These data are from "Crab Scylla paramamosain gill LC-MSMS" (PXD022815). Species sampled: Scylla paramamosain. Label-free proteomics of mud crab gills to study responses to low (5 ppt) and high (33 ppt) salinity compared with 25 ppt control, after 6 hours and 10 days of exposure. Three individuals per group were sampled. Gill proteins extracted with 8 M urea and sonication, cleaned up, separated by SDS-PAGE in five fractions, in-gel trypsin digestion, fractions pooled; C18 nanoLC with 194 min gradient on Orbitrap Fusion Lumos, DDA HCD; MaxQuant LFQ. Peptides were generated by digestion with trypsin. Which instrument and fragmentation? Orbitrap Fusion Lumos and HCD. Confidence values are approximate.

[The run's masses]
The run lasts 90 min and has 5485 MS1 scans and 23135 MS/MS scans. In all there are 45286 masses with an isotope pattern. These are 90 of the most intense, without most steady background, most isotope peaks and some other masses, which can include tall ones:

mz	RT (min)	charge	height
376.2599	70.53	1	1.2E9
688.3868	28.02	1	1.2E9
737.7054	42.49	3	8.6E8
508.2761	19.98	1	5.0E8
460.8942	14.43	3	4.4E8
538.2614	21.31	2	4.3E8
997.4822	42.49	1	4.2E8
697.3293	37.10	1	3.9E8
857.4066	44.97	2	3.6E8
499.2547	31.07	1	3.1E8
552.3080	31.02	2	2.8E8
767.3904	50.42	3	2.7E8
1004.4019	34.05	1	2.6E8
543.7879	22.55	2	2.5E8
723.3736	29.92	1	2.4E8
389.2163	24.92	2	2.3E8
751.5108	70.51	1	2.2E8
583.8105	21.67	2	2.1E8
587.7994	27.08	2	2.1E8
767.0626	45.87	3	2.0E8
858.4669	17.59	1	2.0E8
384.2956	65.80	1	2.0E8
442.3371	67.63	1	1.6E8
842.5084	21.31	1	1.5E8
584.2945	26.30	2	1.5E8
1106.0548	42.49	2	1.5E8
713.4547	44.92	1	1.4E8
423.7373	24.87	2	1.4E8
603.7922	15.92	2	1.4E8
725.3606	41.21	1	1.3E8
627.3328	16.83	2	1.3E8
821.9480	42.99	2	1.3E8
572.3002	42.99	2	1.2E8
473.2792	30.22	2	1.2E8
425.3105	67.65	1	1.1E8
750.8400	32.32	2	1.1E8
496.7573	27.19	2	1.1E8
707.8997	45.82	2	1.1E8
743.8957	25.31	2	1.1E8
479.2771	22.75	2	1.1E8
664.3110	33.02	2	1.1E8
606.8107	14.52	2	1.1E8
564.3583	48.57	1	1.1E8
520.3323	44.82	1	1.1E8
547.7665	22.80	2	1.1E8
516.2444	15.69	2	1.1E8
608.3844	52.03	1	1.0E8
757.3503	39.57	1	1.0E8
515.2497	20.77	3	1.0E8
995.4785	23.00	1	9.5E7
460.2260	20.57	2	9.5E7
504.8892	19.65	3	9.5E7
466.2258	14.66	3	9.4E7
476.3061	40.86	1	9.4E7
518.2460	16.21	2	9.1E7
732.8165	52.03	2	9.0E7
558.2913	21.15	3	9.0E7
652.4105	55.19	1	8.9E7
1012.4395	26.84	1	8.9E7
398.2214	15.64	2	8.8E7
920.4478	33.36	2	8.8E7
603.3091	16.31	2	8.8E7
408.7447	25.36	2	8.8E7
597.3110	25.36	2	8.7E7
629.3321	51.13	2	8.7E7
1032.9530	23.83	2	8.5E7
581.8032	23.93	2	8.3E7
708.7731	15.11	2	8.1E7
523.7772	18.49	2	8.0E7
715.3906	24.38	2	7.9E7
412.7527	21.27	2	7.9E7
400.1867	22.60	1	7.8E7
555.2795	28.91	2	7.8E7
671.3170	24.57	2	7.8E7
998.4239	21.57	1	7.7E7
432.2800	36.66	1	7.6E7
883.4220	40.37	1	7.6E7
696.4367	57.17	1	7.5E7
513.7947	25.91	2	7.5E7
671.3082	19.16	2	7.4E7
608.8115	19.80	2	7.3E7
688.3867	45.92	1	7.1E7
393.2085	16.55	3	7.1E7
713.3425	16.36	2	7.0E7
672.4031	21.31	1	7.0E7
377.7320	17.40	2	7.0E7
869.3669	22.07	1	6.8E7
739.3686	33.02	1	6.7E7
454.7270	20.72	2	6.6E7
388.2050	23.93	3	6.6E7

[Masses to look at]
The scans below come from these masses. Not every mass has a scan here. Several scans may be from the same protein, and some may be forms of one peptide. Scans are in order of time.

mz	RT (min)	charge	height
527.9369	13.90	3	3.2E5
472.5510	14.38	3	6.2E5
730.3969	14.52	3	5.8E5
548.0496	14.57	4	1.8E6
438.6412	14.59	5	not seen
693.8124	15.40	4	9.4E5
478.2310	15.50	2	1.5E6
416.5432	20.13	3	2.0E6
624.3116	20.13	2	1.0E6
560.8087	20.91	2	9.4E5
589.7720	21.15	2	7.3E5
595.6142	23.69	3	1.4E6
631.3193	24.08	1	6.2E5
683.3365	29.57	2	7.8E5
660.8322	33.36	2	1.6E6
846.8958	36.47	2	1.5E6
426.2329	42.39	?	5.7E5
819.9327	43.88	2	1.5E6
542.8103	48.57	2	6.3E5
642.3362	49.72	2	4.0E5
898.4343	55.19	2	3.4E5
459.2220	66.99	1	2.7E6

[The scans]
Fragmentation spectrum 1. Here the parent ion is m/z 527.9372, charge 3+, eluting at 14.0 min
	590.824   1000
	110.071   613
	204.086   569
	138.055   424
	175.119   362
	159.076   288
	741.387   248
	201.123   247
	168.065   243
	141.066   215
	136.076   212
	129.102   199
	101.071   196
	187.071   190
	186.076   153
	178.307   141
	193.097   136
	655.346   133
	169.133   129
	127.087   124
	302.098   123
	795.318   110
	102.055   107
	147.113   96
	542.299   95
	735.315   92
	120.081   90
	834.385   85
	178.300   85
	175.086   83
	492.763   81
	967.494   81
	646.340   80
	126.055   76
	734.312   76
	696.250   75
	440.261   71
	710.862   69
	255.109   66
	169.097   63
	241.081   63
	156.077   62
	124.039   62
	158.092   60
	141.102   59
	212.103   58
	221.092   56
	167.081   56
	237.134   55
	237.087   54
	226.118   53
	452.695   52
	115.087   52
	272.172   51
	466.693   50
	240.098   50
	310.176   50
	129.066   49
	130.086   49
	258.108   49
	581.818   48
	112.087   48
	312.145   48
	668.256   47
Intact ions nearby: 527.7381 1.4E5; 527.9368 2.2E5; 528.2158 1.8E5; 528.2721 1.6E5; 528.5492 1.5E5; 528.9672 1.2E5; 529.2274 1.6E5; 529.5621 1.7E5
Leading candidate: GSQEPVSRPPTSPSR
Conf.: 90%
Could also be: none
Interpreted peaks:
y11++	590.824
y1	175.119
y7	741.387
imm(Q)	101.071
y12++	655.346
imm(E)	102.055
y10++	542.299
y9++	492.763
y9-NH3	967.494
y12-H2O++	646.340
internal PVSR	440.261
y13-NH3++	710.862
b3-H2O	255.109
y1-NH3	158.092
y11-H2O++	581.818
imm(R-NH3)	112.087

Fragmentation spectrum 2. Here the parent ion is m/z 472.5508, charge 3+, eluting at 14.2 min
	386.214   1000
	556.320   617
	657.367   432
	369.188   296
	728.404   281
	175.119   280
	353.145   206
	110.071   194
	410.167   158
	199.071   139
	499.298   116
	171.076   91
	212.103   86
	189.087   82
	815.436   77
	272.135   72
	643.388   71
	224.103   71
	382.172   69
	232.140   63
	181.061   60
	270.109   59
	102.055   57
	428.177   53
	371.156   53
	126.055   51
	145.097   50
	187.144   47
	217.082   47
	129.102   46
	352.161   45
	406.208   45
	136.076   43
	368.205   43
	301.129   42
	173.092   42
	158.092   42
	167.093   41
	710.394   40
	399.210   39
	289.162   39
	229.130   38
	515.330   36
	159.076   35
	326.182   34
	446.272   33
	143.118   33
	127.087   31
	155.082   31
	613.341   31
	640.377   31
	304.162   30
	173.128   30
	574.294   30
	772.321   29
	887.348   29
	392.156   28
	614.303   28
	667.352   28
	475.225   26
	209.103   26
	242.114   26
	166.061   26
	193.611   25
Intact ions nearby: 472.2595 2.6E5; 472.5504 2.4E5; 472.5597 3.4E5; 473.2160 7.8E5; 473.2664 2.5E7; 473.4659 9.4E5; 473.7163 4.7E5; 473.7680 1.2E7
Leading candidate: VTINTDEEDHSR
Conf.: 40%
Could also be: TGEEVGGVDPGEGGR - 20%
Interpreted peaks (top candidate):
y1	175.119
imm(H)	110.071
imm(E)	102.055
y1-NH3	158.092
y3	399.210
a2	173.128
y6	772.321
y7	887.348

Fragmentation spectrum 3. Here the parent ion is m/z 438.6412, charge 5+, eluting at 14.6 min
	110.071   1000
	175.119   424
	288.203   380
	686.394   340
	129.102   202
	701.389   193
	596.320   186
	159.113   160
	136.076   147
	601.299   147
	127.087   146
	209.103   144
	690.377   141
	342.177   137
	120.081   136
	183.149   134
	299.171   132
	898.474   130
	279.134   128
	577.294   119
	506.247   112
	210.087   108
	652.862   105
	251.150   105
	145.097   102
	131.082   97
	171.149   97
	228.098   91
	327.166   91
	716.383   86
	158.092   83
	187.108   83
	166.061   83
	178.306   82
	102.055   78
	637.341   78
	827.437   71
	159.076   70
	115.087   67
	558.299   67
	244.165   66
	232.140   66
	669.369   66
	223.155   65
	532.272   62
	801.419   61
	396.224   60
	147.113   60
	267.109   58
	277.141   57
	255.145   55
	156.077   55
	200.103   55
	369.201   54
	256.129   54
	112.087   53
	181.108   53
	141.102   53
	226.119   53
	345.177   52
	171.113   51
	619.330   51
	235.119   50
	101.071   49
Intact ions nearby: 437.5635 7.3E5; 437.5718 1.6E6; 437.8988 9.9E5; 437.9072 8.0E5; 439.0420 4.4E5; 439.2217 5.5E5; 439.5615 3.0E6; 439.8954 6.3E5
Leading candidate: ASSVVVSGTPIHRPN[+0.9840]GQTRPK
Conf.: 98%
Could also be: none
Interpreted peaks:
imm(H)	110.071
y6	686.394
y1-H2O	129.102
y12++	701.389
y10++	596.320
y8	898.474
internal HRPN[+0.9840]	506.247
y11++	652.862
a2	131.082
b3-H2O	228.098
b4-H2O	327.166
internal PIHRPN[+0.9840]	716.383
b2	159.076
y2	244.165
y7	801.419
y1	147.113
internal GTP	256.129
imm(R-NH3)	112.087
b4	345.177
imm(Q)	101.071

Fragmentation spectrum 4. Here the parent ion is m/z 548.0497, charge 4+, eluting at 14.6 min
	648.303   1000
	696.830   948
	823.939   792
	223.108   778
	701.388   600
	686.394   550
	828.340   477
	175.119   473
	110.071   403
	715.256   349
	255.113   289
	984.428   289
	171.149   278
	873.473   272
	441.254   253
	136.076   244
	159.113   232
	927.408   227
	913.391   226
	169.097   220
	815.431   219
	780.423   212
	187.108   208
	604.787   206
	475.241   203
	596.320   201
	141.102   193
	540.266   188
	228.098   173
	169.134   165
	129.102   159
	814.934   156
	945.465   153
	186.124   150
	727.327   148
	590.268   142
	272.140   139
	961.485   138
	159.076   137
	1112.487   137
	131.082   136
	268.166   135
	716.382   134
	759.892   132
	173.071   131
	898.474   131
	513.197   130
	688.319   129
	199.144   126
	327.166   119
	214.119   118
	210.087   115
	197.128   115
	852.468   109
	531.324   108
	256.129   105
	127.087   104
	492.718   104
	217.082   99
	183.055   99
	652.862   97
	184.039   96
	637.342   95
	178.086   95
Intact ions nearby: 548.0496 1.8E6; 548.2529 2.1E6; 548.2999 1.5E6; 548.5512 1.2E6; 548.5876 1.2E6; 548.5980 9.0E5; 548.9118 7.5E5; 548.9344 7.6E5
The same neutral mass as scan 3, in a different charge state and at about the same time. Shared peaks include scan 3's b2, y6, y8, y10++, y11++ and y12++.
Leading candidate: ASSVVVSGTPIHRPN[+0.9840]GQTRPK
Conf.: 90%
Could also be: none
Interpreted peaks:
y15++	823.939
y12++	701.388
y6	686.394
imm(H)	110.071
y16++	873.473
y15-NH3++	815.431
y14++	780.423
y10++	596.320
b3-H2O	228.098
y1-H2O	129.102
y15-H2O++	814.934
b2	159.076
a2	131.082
internal PIHRPN[+0.9840]	716.382
y8	898.474
b4-H2O	327.166
internal GTP	256.129
y11++	652.862

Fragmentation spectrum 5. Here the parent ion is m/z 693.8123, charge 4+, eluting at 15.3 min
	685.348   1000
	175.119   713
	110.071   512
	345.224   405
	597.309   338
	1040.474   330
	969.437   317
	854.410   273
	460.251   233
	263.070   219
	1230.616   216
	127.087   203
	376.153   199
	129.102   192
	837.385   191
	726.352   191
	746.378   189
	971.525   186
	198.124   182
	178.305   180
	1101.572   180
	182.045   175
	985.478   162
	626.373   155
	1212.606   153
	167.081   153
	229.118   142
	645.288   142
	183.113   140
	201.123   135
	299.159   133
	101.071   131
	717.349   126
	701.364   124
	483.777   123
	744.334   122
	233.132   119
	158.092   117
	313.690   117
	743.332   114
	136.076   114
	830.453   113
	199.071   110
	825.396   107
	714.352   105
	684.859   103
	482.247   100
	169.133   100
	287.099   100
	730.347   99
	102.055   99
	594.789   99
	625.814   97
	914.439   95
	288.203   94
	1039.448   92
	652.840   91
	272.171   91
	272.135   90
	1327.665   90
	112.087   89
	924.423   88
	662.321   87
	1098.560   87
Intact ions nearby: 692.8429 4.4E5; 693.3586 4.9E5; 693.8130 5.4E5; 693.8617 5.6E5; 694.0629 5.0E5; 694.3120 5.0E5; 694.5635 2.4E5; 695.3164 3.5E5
Leading candidate: LDM[+15.9949]LEQSRPEM[+15.9949]QNQADQEHDAVR
Conf.: 90%
Could also be: none
Interpreted peaks:
y1	175.119
imm(H)	110.071
y3	345.224
y5	597.309
y9	1040.474
y8	969.437
y7	854.410
y4	460.251
b3	376.153
y7-NH3	837.385
y6	726.352
b2	229.118
a2	201.123
y5++	299.159
imm(Q)	101.071
y1-NH3	158.092
imm(E)	102.055
imm(R-NH3)	112.087

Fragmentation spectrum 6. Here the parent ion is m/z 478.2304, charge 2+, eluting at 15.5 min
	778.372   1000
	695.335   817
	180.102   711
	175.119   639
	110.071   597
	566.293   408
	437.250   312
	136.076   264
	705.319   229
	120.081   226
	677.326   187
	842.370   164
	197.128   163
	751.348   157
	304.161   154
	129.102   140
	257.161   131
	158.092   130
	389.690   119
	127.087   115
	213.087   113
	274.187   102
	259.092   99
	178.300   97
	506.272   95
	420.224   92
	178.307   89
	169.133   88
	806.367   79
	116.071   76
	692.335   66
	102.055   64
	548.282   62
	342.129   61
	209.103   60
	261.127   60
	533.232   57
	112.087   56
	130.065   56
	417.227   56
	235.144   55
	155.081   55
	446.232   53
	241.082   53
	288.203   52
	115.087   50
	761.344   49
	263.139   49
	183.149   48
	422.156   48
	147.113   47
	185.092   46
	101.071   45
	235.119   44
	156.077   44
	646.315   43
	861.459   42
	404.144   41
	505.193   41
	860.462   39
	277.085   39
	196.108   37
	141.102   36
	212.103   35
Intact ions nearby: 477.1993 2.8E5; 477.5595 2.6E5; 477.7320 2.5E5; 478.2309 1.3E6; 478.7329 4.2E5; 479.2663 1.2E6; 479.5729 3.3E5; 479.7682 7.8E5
Leading candidate: IM[+15.9949]EEYVR
Conf.: 99%
Could also be: none
Interpreted peaks:
y6-CH4SO	778.372
y5	695.335
y1	175.119
y4	566.293
y3	437.250
imm(Y)	136.076
y5-H2O	677.326
y6	842.370
b2-CH4SO	197.128
y2-NH3	257.161
y1-NH3	158.092
y2	274.187
y3-NH3	420.224
imm(E)	102.055
y4-H2O	548.282
b2	261.127
imm(R-NH3)	112.087
precursor-CH4SO++	446.232
internal EEY	422.156
internal EEY-H2O	404.144

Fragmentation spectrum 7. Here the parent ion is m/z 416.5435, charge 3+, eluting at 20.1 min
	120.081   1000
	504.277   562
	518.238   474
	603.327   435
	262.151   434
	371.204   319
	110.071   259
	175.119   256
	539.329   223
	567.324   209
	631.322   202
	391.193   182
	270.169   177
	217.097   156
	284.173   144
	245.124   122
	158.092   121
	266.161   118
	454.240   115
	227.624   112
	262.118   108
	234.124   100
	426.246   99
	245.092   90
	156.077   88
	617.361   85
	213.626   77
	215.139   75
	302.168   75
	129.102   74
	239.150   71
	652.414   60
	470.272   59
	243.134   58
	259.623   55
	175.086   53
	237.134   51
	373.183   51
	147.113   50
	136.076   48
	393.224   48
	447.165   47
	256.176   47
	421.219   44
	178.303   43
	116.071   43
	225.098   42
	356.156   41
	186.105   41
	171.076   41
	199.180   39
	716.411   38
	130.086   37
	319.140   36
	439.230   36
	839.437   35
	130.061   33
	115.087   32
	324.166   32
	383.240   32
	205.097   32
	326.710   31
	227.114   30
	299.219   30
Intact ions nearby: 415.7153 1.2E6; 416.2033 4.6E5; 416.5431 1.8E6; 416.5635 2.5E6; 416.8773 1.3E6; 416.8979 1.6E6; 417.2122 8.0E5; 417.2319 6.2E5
Leading candidate: FNFGNTPSVHK
Conf.: 98%
Could also be: none
Interpreted peaks:
imm(F)	120.081
imm(H)	110.071
y5	567.324
y2	284.173
y2-H2O	266.161
b2	262.118
a2	234.124
b2-NH3	245.092
y1-H2O	129.102
y4	470.272
y1	147.113
internal PSVH	421.219
y1-NH3	130.086
internal NFG	319.140
y8	839.437
internal SVH	324.166
y3	383.240

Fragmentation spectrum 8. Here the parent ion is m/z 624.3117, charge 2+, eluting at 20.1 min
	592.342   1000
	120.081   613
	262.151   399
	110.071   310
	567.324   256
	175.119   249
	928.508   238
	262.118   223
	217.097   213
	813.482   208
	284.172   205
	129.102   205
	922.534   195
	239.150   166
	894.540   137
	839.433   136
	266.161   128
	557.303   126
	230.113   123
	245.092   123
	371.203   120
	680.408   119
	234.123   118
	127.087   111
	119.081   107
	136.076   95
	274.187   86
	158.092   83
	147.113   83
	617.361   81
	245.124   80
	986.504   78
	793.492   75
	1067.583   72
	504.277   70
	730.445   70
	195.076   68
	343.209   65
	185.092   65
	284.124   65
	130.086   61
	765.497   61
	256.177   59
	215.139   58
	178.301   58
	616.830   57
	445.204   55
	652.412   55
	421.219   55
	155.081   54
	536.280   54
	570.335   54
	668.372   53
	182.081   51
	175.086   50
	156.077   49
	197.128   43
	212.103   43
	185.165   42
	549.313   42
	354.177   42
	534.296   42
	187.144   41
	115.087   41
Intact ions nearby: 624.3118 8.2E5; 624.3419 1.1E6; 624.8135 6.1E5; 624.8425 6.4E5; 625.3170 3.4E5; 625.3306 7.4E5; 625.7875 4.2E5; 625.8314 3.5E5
The same neutral mass as scan 7, at another charge and at about the same time. The peaks in common include that scan's b2, y1, y2, y5 and y8.
Leading candidate: FNFGNTPSVHK
Conf.: 99%
Could also be: none
Interpreted peaks:
imm(F)	120.081
imm(H)	110.071
y5	567.324
b2	262.118
y2	284.172
y1-H2O	129.102
y8	839.433
y2-H2O	266.161
b2-NH3	245.092
a2	234.123
y1	147.113
y9	986.504
y1-NH3	130.086
internal PSVH	421.219
y6	668.372
y5-H2O	549.313

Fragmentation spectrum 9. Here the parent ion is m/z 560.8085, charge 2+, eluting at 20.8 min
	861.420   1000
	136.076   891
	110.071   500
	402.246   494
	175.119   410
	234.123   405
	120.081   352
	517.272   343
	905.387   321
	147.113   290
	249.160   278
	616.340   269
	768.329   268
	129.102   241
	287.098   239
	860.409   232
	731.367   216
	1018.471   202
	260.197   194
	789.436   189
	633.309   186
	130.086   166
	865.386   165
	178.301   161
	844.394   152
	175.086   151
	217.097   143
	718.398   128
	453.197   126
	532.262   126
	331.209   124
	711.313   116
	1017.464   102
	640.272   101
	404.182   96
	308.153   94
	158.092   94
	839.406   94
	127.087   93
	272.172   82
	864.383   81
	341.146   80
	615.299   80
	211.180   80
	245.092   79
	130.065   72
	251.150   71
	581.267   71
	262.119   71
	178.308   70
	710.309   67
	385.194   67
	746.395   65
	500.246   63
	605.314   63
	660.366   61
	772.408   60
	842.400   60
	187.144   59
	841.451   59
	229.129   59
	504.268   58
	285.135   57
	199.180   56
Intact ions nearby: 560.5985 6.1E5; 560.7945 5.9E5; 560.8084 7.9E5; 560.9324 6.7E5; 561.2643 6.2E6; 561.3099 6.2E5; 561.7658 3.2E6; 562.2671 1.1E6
Leading candidate: RGGNFTIDIK
Conf.: 99%
Could also be: none
Interpreted peaks:
b8	861.420
imm(F)	120.081
y1	147.113
y1-H2O	129.102
y2	260.197
b6	633.309
y1-NH3	130.086
b8-NH3	844.394
a7	718.398
b5	532.262
b6-H2O++	308.153
b6-H2O	615.299
b4	385.194
b7	746.395
a6	605.314
a5	504.268

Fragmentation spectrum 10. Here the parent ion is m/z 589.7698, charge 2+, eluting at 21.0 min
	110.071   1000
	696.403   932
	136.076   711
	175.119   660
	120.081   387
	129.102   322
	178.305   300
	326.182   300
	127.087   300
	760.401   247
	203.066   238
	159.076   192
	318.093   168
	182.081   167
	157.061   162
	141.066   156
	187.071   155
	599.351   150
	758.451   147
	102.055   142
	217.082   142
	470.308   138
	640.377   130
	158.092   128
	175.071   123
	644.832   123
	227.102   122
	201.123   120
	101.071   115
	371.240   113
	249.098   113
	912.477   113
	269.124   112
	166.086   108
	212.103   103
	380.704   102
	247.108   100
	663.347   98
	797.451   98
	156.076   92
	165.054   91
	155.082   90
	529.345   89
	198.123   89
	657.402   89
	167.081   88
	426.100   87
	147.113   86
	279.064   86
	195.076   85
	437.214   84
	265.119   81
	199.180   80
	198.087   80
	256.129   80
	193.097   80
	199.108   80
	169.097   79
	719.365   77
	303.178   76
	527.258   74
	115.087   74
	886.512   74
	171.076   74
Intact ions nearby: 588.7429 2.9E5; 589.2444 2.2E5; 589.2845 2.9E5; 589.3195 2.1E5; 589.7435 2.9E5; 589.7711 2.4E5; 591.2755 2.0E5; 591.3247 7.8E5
Leading candidate: SDDTPEVLM[+15.9949]R
Conf.: 98%
Could also be: none
Interpreted peaks:
y6-CH4SO	696.403
y1	175.119
y6	760.401
b2	203.066
b3	318.093
y5-CH4SO	599.351
imm(E)	102.055
y4-CH4SO	470.308
y1-NH3	158.092
a2	175.071
y3-CH4SO	371.240
y8-CH4SO	912.477
y6++	380.704
y5	663.347
y7-CH4SO	797.451

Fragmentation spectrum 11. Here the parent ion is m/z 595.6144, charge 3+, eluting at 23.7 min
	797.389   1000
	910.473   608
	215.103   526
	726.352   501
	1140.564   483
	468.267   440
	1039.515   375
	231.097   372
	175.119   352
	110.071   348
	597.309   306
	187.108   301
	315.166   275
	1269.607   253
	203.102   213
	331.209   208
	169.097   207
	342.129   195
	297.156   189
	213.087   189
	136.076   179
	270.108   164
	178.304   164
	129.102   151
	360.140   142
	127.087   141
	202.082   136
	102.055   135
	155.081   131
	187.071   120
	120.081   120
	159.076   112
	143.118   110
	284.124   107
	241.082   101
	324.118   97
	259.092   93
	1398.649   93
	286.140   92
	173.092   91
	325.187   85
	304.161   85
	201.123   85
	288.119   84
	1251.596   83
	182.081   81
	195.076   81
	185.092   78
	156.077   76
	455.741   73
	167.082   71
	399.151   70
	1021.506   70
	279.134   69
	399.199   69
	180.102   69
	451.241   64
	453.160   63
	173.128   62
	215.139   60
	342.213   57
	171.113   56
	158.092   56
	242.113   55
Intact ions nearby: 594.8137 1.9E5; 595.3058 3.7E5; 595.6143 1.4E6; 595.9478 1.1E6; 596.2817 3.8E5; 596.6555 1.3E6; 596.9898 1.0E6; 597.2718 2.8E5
Leading candidate: VDATEETELAEEHGVR
Conf.: 99%
Could also be: none
Interpreted peaks:
y7	797.389
y8	910.473
b2	215.103
y6	726.352
y10	1140.564
y4	468.267
y9	1039.515
internal TE	231.097
y1	175.119
imm(H)	110.071
y5	597.309
a2	187.108
y11	1269.607
internal TE-CO	203.102
y3	331.209
internal TEE-H2O	342.129
internal TE-H2O	213.087
internal DAT-H2O	270.108
internal TEE	360.140
imm(E)	102.055
internal AT-H2O	155.081
internal DA	187.071
internal DA-CO	159.076
internal EE-H2O	241.082
internal EE	259.092
y12	1398.649
b3	286.140
internal AT	173.092
internal DAT	288.119
y11-H2O	1251.596
y8++	455.741
y9-H2O	1021.506
y7++	399.199
y4-NH3	451.241
y1-NH3	158.092

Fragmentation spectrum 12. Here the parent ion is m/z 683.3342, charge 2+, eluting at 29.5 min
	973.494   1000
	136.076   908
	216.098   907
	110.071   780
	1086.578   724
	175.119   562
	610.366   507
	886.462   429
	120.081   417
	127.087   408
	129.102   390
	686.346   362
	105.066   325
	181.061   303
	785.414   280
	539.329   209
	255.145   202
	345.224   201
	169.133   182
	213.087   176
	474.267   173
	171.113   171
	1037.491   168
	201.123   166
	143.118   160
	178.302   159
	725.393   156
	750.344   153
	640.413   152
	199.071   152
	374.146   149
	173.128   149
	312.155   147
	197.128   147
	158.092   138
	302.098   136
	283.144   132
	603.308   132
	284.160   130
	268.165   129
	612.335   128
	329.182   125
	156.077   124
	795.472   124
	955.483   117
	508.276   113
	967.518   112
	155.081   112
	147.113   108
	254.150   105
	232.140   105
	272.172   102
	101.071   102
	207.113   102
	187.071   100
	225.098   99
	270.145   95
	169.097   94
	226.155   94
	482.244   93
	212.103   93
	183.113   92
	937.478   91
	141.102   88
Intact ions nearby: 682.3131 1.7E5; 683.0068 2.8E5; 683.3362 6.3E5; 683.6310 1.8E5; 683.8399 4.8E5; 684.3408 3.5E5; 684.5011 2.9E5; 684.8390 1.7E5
Leading candidate: SQLSTVM[+15.9949]EELGR
Conf.: 99%
Could also be: none
Interpreted peaks:
y9-CH4SO	973.494
b2	216.098
y10-CH4SO	1086.578
y1	175.119
y8-CH4SO	886.462
y6-CH4SO	686.346
y7-CH4SO	785.414
y3	345.224
y4	474.267
y9	1037.491
y6	750.344
b2-NH3	199.071
b3-NH3	312.155
y1-NH3	158.092
y5	603.308
b3	329.182
y2	232.140
imm(Q)	101.071

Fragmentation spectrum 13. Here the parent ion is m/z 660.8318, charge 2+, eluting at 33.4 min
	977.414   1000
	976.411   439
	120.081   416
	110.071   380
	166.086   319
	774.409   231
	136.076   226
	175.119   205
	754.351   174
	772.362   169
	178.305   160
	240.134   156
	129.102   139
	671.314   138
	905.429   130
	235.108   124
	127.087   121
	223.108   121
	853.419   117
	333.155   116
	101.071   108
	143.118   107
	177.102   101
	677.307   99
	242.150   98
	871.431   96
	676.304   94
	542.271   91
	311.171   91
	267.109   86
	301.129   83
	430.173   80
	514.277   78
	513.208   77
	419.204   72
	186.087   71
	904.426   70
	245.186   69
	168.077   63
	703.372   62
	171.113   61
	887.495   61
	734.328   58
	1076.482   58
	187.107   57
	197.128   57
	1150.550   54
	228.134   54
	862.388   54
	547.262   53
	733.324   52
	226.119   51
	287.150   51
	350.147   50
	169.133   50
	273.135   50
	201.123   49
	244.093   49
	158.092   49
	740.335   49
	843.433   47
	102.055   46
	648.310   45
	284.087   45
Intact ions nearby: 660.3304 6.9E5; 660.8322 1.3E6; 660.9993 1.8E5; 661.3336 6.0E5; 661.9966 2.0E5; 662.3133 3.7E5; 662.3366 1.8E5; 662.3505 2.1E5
Leading candidate: IQYHETVVQGF
Conf.: 99%
Could also be: none
Interpreted peaks:
imm(F)	120.081
imm(H)	110.071
y1	166.086
imm(Y)	136.076
b6-H2O	754.351
b6	772.362
b5	671.314
y2	223.108
b7-H2O	853.419
y3-H2O	333.155
imm(Q)	101.071
b2	242.150
b7	871.431
b4	542.271
internal YHE	430.173
a4	514.277
a7	843.433
imm(E)	102.055

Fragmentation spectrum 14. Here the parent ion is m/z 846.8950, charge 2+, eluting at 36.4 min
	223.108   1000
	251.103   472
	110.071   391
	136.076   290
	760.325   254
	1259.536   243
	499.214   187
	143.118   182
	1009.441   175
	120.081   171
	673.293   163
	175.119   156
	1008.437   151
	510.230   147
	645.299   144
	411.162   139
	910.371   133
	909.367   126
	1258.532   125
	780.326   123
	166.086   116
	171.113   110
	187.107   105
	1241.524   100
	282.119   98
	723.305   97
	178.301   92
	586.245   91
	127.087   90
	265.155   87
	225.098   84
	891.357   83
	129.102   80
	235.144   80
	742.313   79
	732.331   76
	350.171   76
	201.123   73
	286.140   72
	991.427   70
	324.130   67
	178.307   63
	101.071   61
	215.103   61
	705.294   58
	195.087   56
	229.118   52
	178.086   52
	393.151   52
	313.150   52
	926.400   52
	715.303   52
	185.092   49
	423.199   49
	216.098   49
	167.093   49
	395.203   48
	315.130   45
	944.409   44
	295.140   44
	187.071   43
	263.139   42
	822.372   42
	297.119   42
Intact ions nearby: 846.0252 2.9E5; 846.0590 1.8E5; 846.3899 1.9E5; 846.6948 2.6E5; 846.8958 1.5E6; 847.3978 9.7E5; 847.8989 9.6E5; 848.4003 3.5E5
Leading candidate: SYVEGHSPSQADVAVF
Conf.: 99%
Could also be: none
Interpreted peaks:
a2	223.108
b2	251.103
imm(H)	110.071
imm(Y)	136.076
b7	760.325
internal PSQAD	499.214
internal VA-CO	143.118
imm(F)	120.081
b6	673.293
a6	645.299
internal EGHS	411.162
b12	1258.532
y1	166.086
internal VA	171.113
internal DV-CO	187.107
internal GHS	282.119
y2	265.155
internal HS	225.098
internal YV-CO	235.144
b7-H2O	742.313
a7	732.331
b3	350.171
internal VE-CO	201.123
internal VEG	286.140
internal EGH	324.130
imm(Q)	101.071
internal DV	215.103
internal GH	195.087
internal VE	229.118
internal PSQ	313.150
b9-H2O	926.400
internal SP	185.092
internal VEGH	423.199
internal SQ	216.098
internal GH-CO	167.093
internal QAD	315.130
b9	944.409
internal PSQ-H2O	295.140
internal EG	187.071
internal YV	263.139

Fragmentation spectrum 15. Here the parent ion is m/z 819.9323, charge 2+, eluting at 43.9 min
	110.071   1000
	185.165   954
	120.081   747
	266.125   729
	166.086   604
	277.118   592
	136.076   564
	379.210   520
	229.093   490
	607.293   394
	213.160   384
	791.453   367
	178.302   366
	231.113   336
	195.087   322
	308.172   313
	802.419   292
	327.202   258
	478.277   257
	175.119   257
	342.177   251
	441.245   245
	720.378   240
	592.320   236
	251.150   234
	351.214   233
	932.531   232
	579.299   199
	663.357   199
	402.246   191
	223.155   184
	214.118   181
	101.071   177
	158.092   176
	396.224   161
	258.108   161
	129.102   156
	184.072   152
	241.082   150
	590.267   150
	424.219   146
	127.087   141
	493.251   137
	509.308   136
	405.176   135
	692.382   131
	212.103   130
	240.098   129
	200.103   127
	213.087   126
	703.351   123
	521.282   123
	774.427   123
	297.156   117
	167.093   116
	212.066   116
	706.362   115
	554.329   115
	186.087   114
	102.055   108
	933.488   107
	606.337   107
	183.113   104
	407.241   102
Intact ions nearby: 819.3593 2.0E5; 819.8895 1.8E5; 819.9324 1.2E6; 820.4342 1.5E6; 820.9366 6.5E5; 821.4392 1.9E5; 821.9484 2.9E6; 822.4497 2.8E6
Leading candidate: LVNNIAGHIVNAQEF
Conf.: 75%
Could also be: none
Interpreted peaks:
imm(H)	110.071
a2	185.165
imm(F)	120.081
internal AGH	266.125
y1	166.086
y2-H2O	277.118
internal IAGH	379.210
b2	213.160
internal GHI	308.172
b8-NH3	802.419
b3	327.202
internal NNI	342.177
b4	441.245
b9	932.531
imm(Q)	101.071
b4-NH3	424.219
y3-H2O	405.176
b5	554.329
imm(E)	102.055
internal GHIV	407.241

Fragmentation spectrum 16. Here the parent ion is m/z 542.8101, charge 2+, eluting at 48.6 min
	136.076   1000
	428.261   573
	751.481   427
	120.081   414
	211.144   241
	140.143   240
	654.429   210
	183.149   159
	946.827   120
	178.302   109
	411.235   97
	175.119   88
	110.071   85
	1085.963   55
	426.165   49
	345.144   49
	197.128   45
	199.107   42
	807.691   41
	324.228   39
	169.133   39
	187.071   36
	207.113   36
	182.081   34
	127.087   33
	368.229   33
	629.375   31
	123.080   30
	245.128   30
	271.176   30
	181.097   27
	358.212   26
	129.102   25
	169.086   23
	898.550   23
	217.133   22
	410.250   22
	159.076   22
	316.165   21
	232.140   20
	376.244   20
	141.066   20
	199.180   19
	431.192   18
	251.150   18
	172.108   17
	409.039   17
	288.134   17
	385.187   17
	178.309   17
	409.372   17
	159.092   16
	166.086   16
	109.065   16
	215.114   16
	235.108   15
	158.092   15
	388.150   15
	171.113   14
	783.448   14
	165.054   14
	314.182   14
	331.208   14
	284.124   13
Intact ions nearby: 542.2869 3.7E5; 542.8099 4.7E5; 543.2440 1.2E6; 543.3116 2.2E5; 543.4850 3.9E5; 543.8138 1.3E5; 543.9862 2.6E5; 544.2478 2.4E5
Leading candidate: ADFPLIPVGR
Conf.: 99%
Could also be: none
Interpreted peaks:
y4	428.261
y7	751.481
imm(F)	120.081
internal PL	211.144
y6	654.429
internal PL-CO	183.149
y4-NH3	411.235
y1	175.119
internal PV	197.128
internal PLI	324.228
internal PV-CO	169.133
b2	187.071
internal FP	245.128
y5++	271.176
internal FPL	358.212
y8	898.550
internal FP-CO	217.133
y4-H2O	410.250
a2	159.076
y2	232.140
y7++	376.244
b4	431.192
y2-NH3	215.114
y1-NH3	158.092
y3-NH3	314.182
y3	331.208

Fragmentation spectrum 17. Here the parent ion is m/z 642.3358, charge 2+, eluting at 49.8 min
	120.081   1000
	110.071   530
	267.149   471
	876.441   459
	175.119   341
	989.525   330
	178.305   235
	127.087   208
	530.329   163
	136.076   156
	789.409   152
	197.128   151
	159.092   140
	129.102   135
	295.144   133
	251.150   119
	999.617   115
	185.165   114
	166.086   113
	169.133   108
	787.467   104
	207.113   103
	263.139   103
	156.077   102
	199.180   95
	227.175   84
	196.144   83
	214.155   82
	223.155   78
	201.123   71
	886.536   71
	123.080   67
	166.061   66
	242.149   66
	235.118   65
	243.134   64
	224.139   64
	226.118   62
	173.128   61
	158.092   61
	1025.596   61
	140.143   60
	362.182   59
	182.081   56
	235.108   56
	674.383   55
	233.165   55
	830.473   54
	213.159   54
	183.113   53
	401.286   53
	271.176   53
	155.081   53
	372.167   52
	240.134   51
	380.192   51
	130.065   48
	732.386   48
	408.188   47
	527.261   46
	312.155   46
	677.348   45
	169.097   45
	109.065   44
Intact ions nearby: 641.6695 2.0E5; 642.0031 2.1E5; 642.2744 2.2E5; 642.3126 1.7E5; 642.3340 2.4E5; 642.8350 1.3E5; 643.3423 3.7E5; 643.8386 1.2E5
Leading candidate: FFLSGSDEILR
Conf.: 99%
Could also be: none
Interpreted peaks:
imm(F)	120.081
a2	267.149
y8	876.441
y1	175.119
y9	989.525
y4	530.329
y7	789.409
b2	295.144
internal IL-CO	199.180
internal IL	227.175
internal LS	201.123
internal EI	243.134
internal LS-CO	173.128
y1-NH3	158.092
internal LS-H2O	183.113
y3	401.286
y2-NH3	271.176
y6	732.386

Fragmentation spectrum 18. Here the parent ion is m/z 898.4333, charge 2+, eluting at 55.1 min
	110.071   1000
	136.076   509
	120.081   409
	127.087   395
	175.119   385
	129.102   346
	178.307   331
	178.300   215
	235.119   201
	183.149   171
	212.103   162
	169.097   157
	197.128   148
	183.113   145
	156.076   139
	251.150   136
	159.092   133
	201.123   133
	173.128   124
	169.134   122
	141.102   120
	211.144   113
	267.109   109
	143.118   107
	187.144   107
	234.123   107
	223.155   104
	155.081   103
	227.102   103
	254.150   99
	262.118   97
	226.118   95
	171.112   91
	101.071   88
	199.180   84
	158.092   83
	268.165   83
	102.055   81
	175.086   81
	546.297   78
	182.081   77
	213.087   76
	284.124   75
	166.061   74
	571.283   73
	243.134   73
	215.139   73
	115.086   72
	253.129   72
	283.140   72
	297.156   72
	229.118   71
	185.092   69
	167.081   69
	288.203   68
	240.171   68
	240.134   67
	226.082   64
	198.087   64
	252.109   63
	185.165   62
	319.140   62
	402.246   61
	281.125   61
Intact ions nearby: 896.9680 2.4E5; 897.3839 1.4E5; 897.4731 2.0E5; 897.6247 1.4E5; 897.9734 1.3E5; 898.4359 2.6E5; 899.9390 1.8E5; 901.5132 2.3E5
Leading candidate: no peptide assigned

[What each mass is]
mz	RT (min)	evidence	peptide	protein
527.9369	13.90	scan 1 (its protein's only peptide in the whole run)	GSQEPVSRPPTSPSR	Chitin-binding type-2 domain-containing protein (A0AAW0U645) (rests on one peptide)
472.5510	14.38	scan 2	VTINTDEEDHSR (only a guess)	Protein disulfide-isomerase (A0AAW0SPC2), if the peptide is right
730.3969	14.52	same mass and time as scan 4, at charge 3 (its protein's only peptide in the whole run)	ASSVVVSGTPIHRPN[+0.9840]GQTRPK	Fumarylacetoacetase (A0AAW0U9E2) (rests on one peptide)
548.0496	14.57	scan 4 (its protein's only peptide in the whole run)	ASSVVVSGTPIHRPN[+0.9840]GQTRPK	Fumarylacetoacetase (A0AAW0U9E2) (rests on one peptide)
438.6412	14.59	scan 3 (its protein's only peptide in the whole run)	ASSVVVSGTPIHRPN[+0.9840]GQTRPK	Fumarylacetoacetase (A0AAW0U9E2) (rests on one peptide)
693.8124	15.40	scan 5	LDM[+15.9949]LEQSRPEM[+15.9949]QNQADQEHDAVR	C-type lectin domain-containing protein (A0AAW0TM25)
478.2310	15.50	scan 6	IM[+15.9949]EEYVR	Transglutaminase-like domain-containing protein (A0AAW0TQQ7)
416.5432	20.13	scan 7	FNFGNTPSVHK	Transglutaminase-like domain-containing protein (A0AAW0TQQ7)
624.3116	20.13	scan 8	FNFGNTPSVHK	Transglutaminase-like domain-containing protein (A0AAW0TQQ7)
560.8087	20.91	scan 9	RGGNFTIDIK	Transglutaminase-like domain-containing protein (A0AAW0TQQ7)
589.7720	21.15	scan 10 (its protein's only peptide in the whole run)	SDDTPEVLM[+15.9949]R	Adenylate kinase (A0AAW0SYH5) (rests on one peptide)
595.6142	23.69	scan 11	VDATEETELAEEHGVR	Protein disulfide-isomerase (A0AAW0SPC2)
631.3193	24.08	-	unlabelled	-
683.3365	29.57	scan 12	SQLSTVM[+15.9949]EELGR	C-type lectin domain-containing protein (A0AAW0TM25)
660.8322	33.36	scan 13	IQYHETVVQGF	15-oxoprostaglandin 13-reductase (A0AAW0SZZ3)
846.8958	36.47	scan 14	SYVEGHSPSQADVAVF	Elongation factor 1-beta (A0AAW0UM69)
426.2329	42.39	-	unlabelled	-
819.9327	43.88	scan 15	LVNNIAGHIVNAQEF (uncertain)	Catalase (D0EVW7), if the peptide is right
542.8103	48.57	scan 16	ADFPLIPVGR	Catalase (D0EVW7)
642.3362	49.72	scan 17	FFLSGSDEILR	Profilin (D2DSN5)
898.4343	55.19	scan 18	unlabelled	-
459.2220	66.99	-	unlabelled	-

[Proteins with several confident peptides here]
- Scans 5 and 12: 2 peptides of C-type lectin domain-containing protein (O3P69_020344, A0AAW0TM25). These scans cover residues 140-151 and 159-181 of its 319 residues.
- Scans 6, 7, 8 and 9: 3 peptides of Transglutaminase-like domain-containing protein (O3P69_012822, A0AAW0TQQ7). These scans cover residues 204-213, 230-240 and 406-412 of its 846 residues.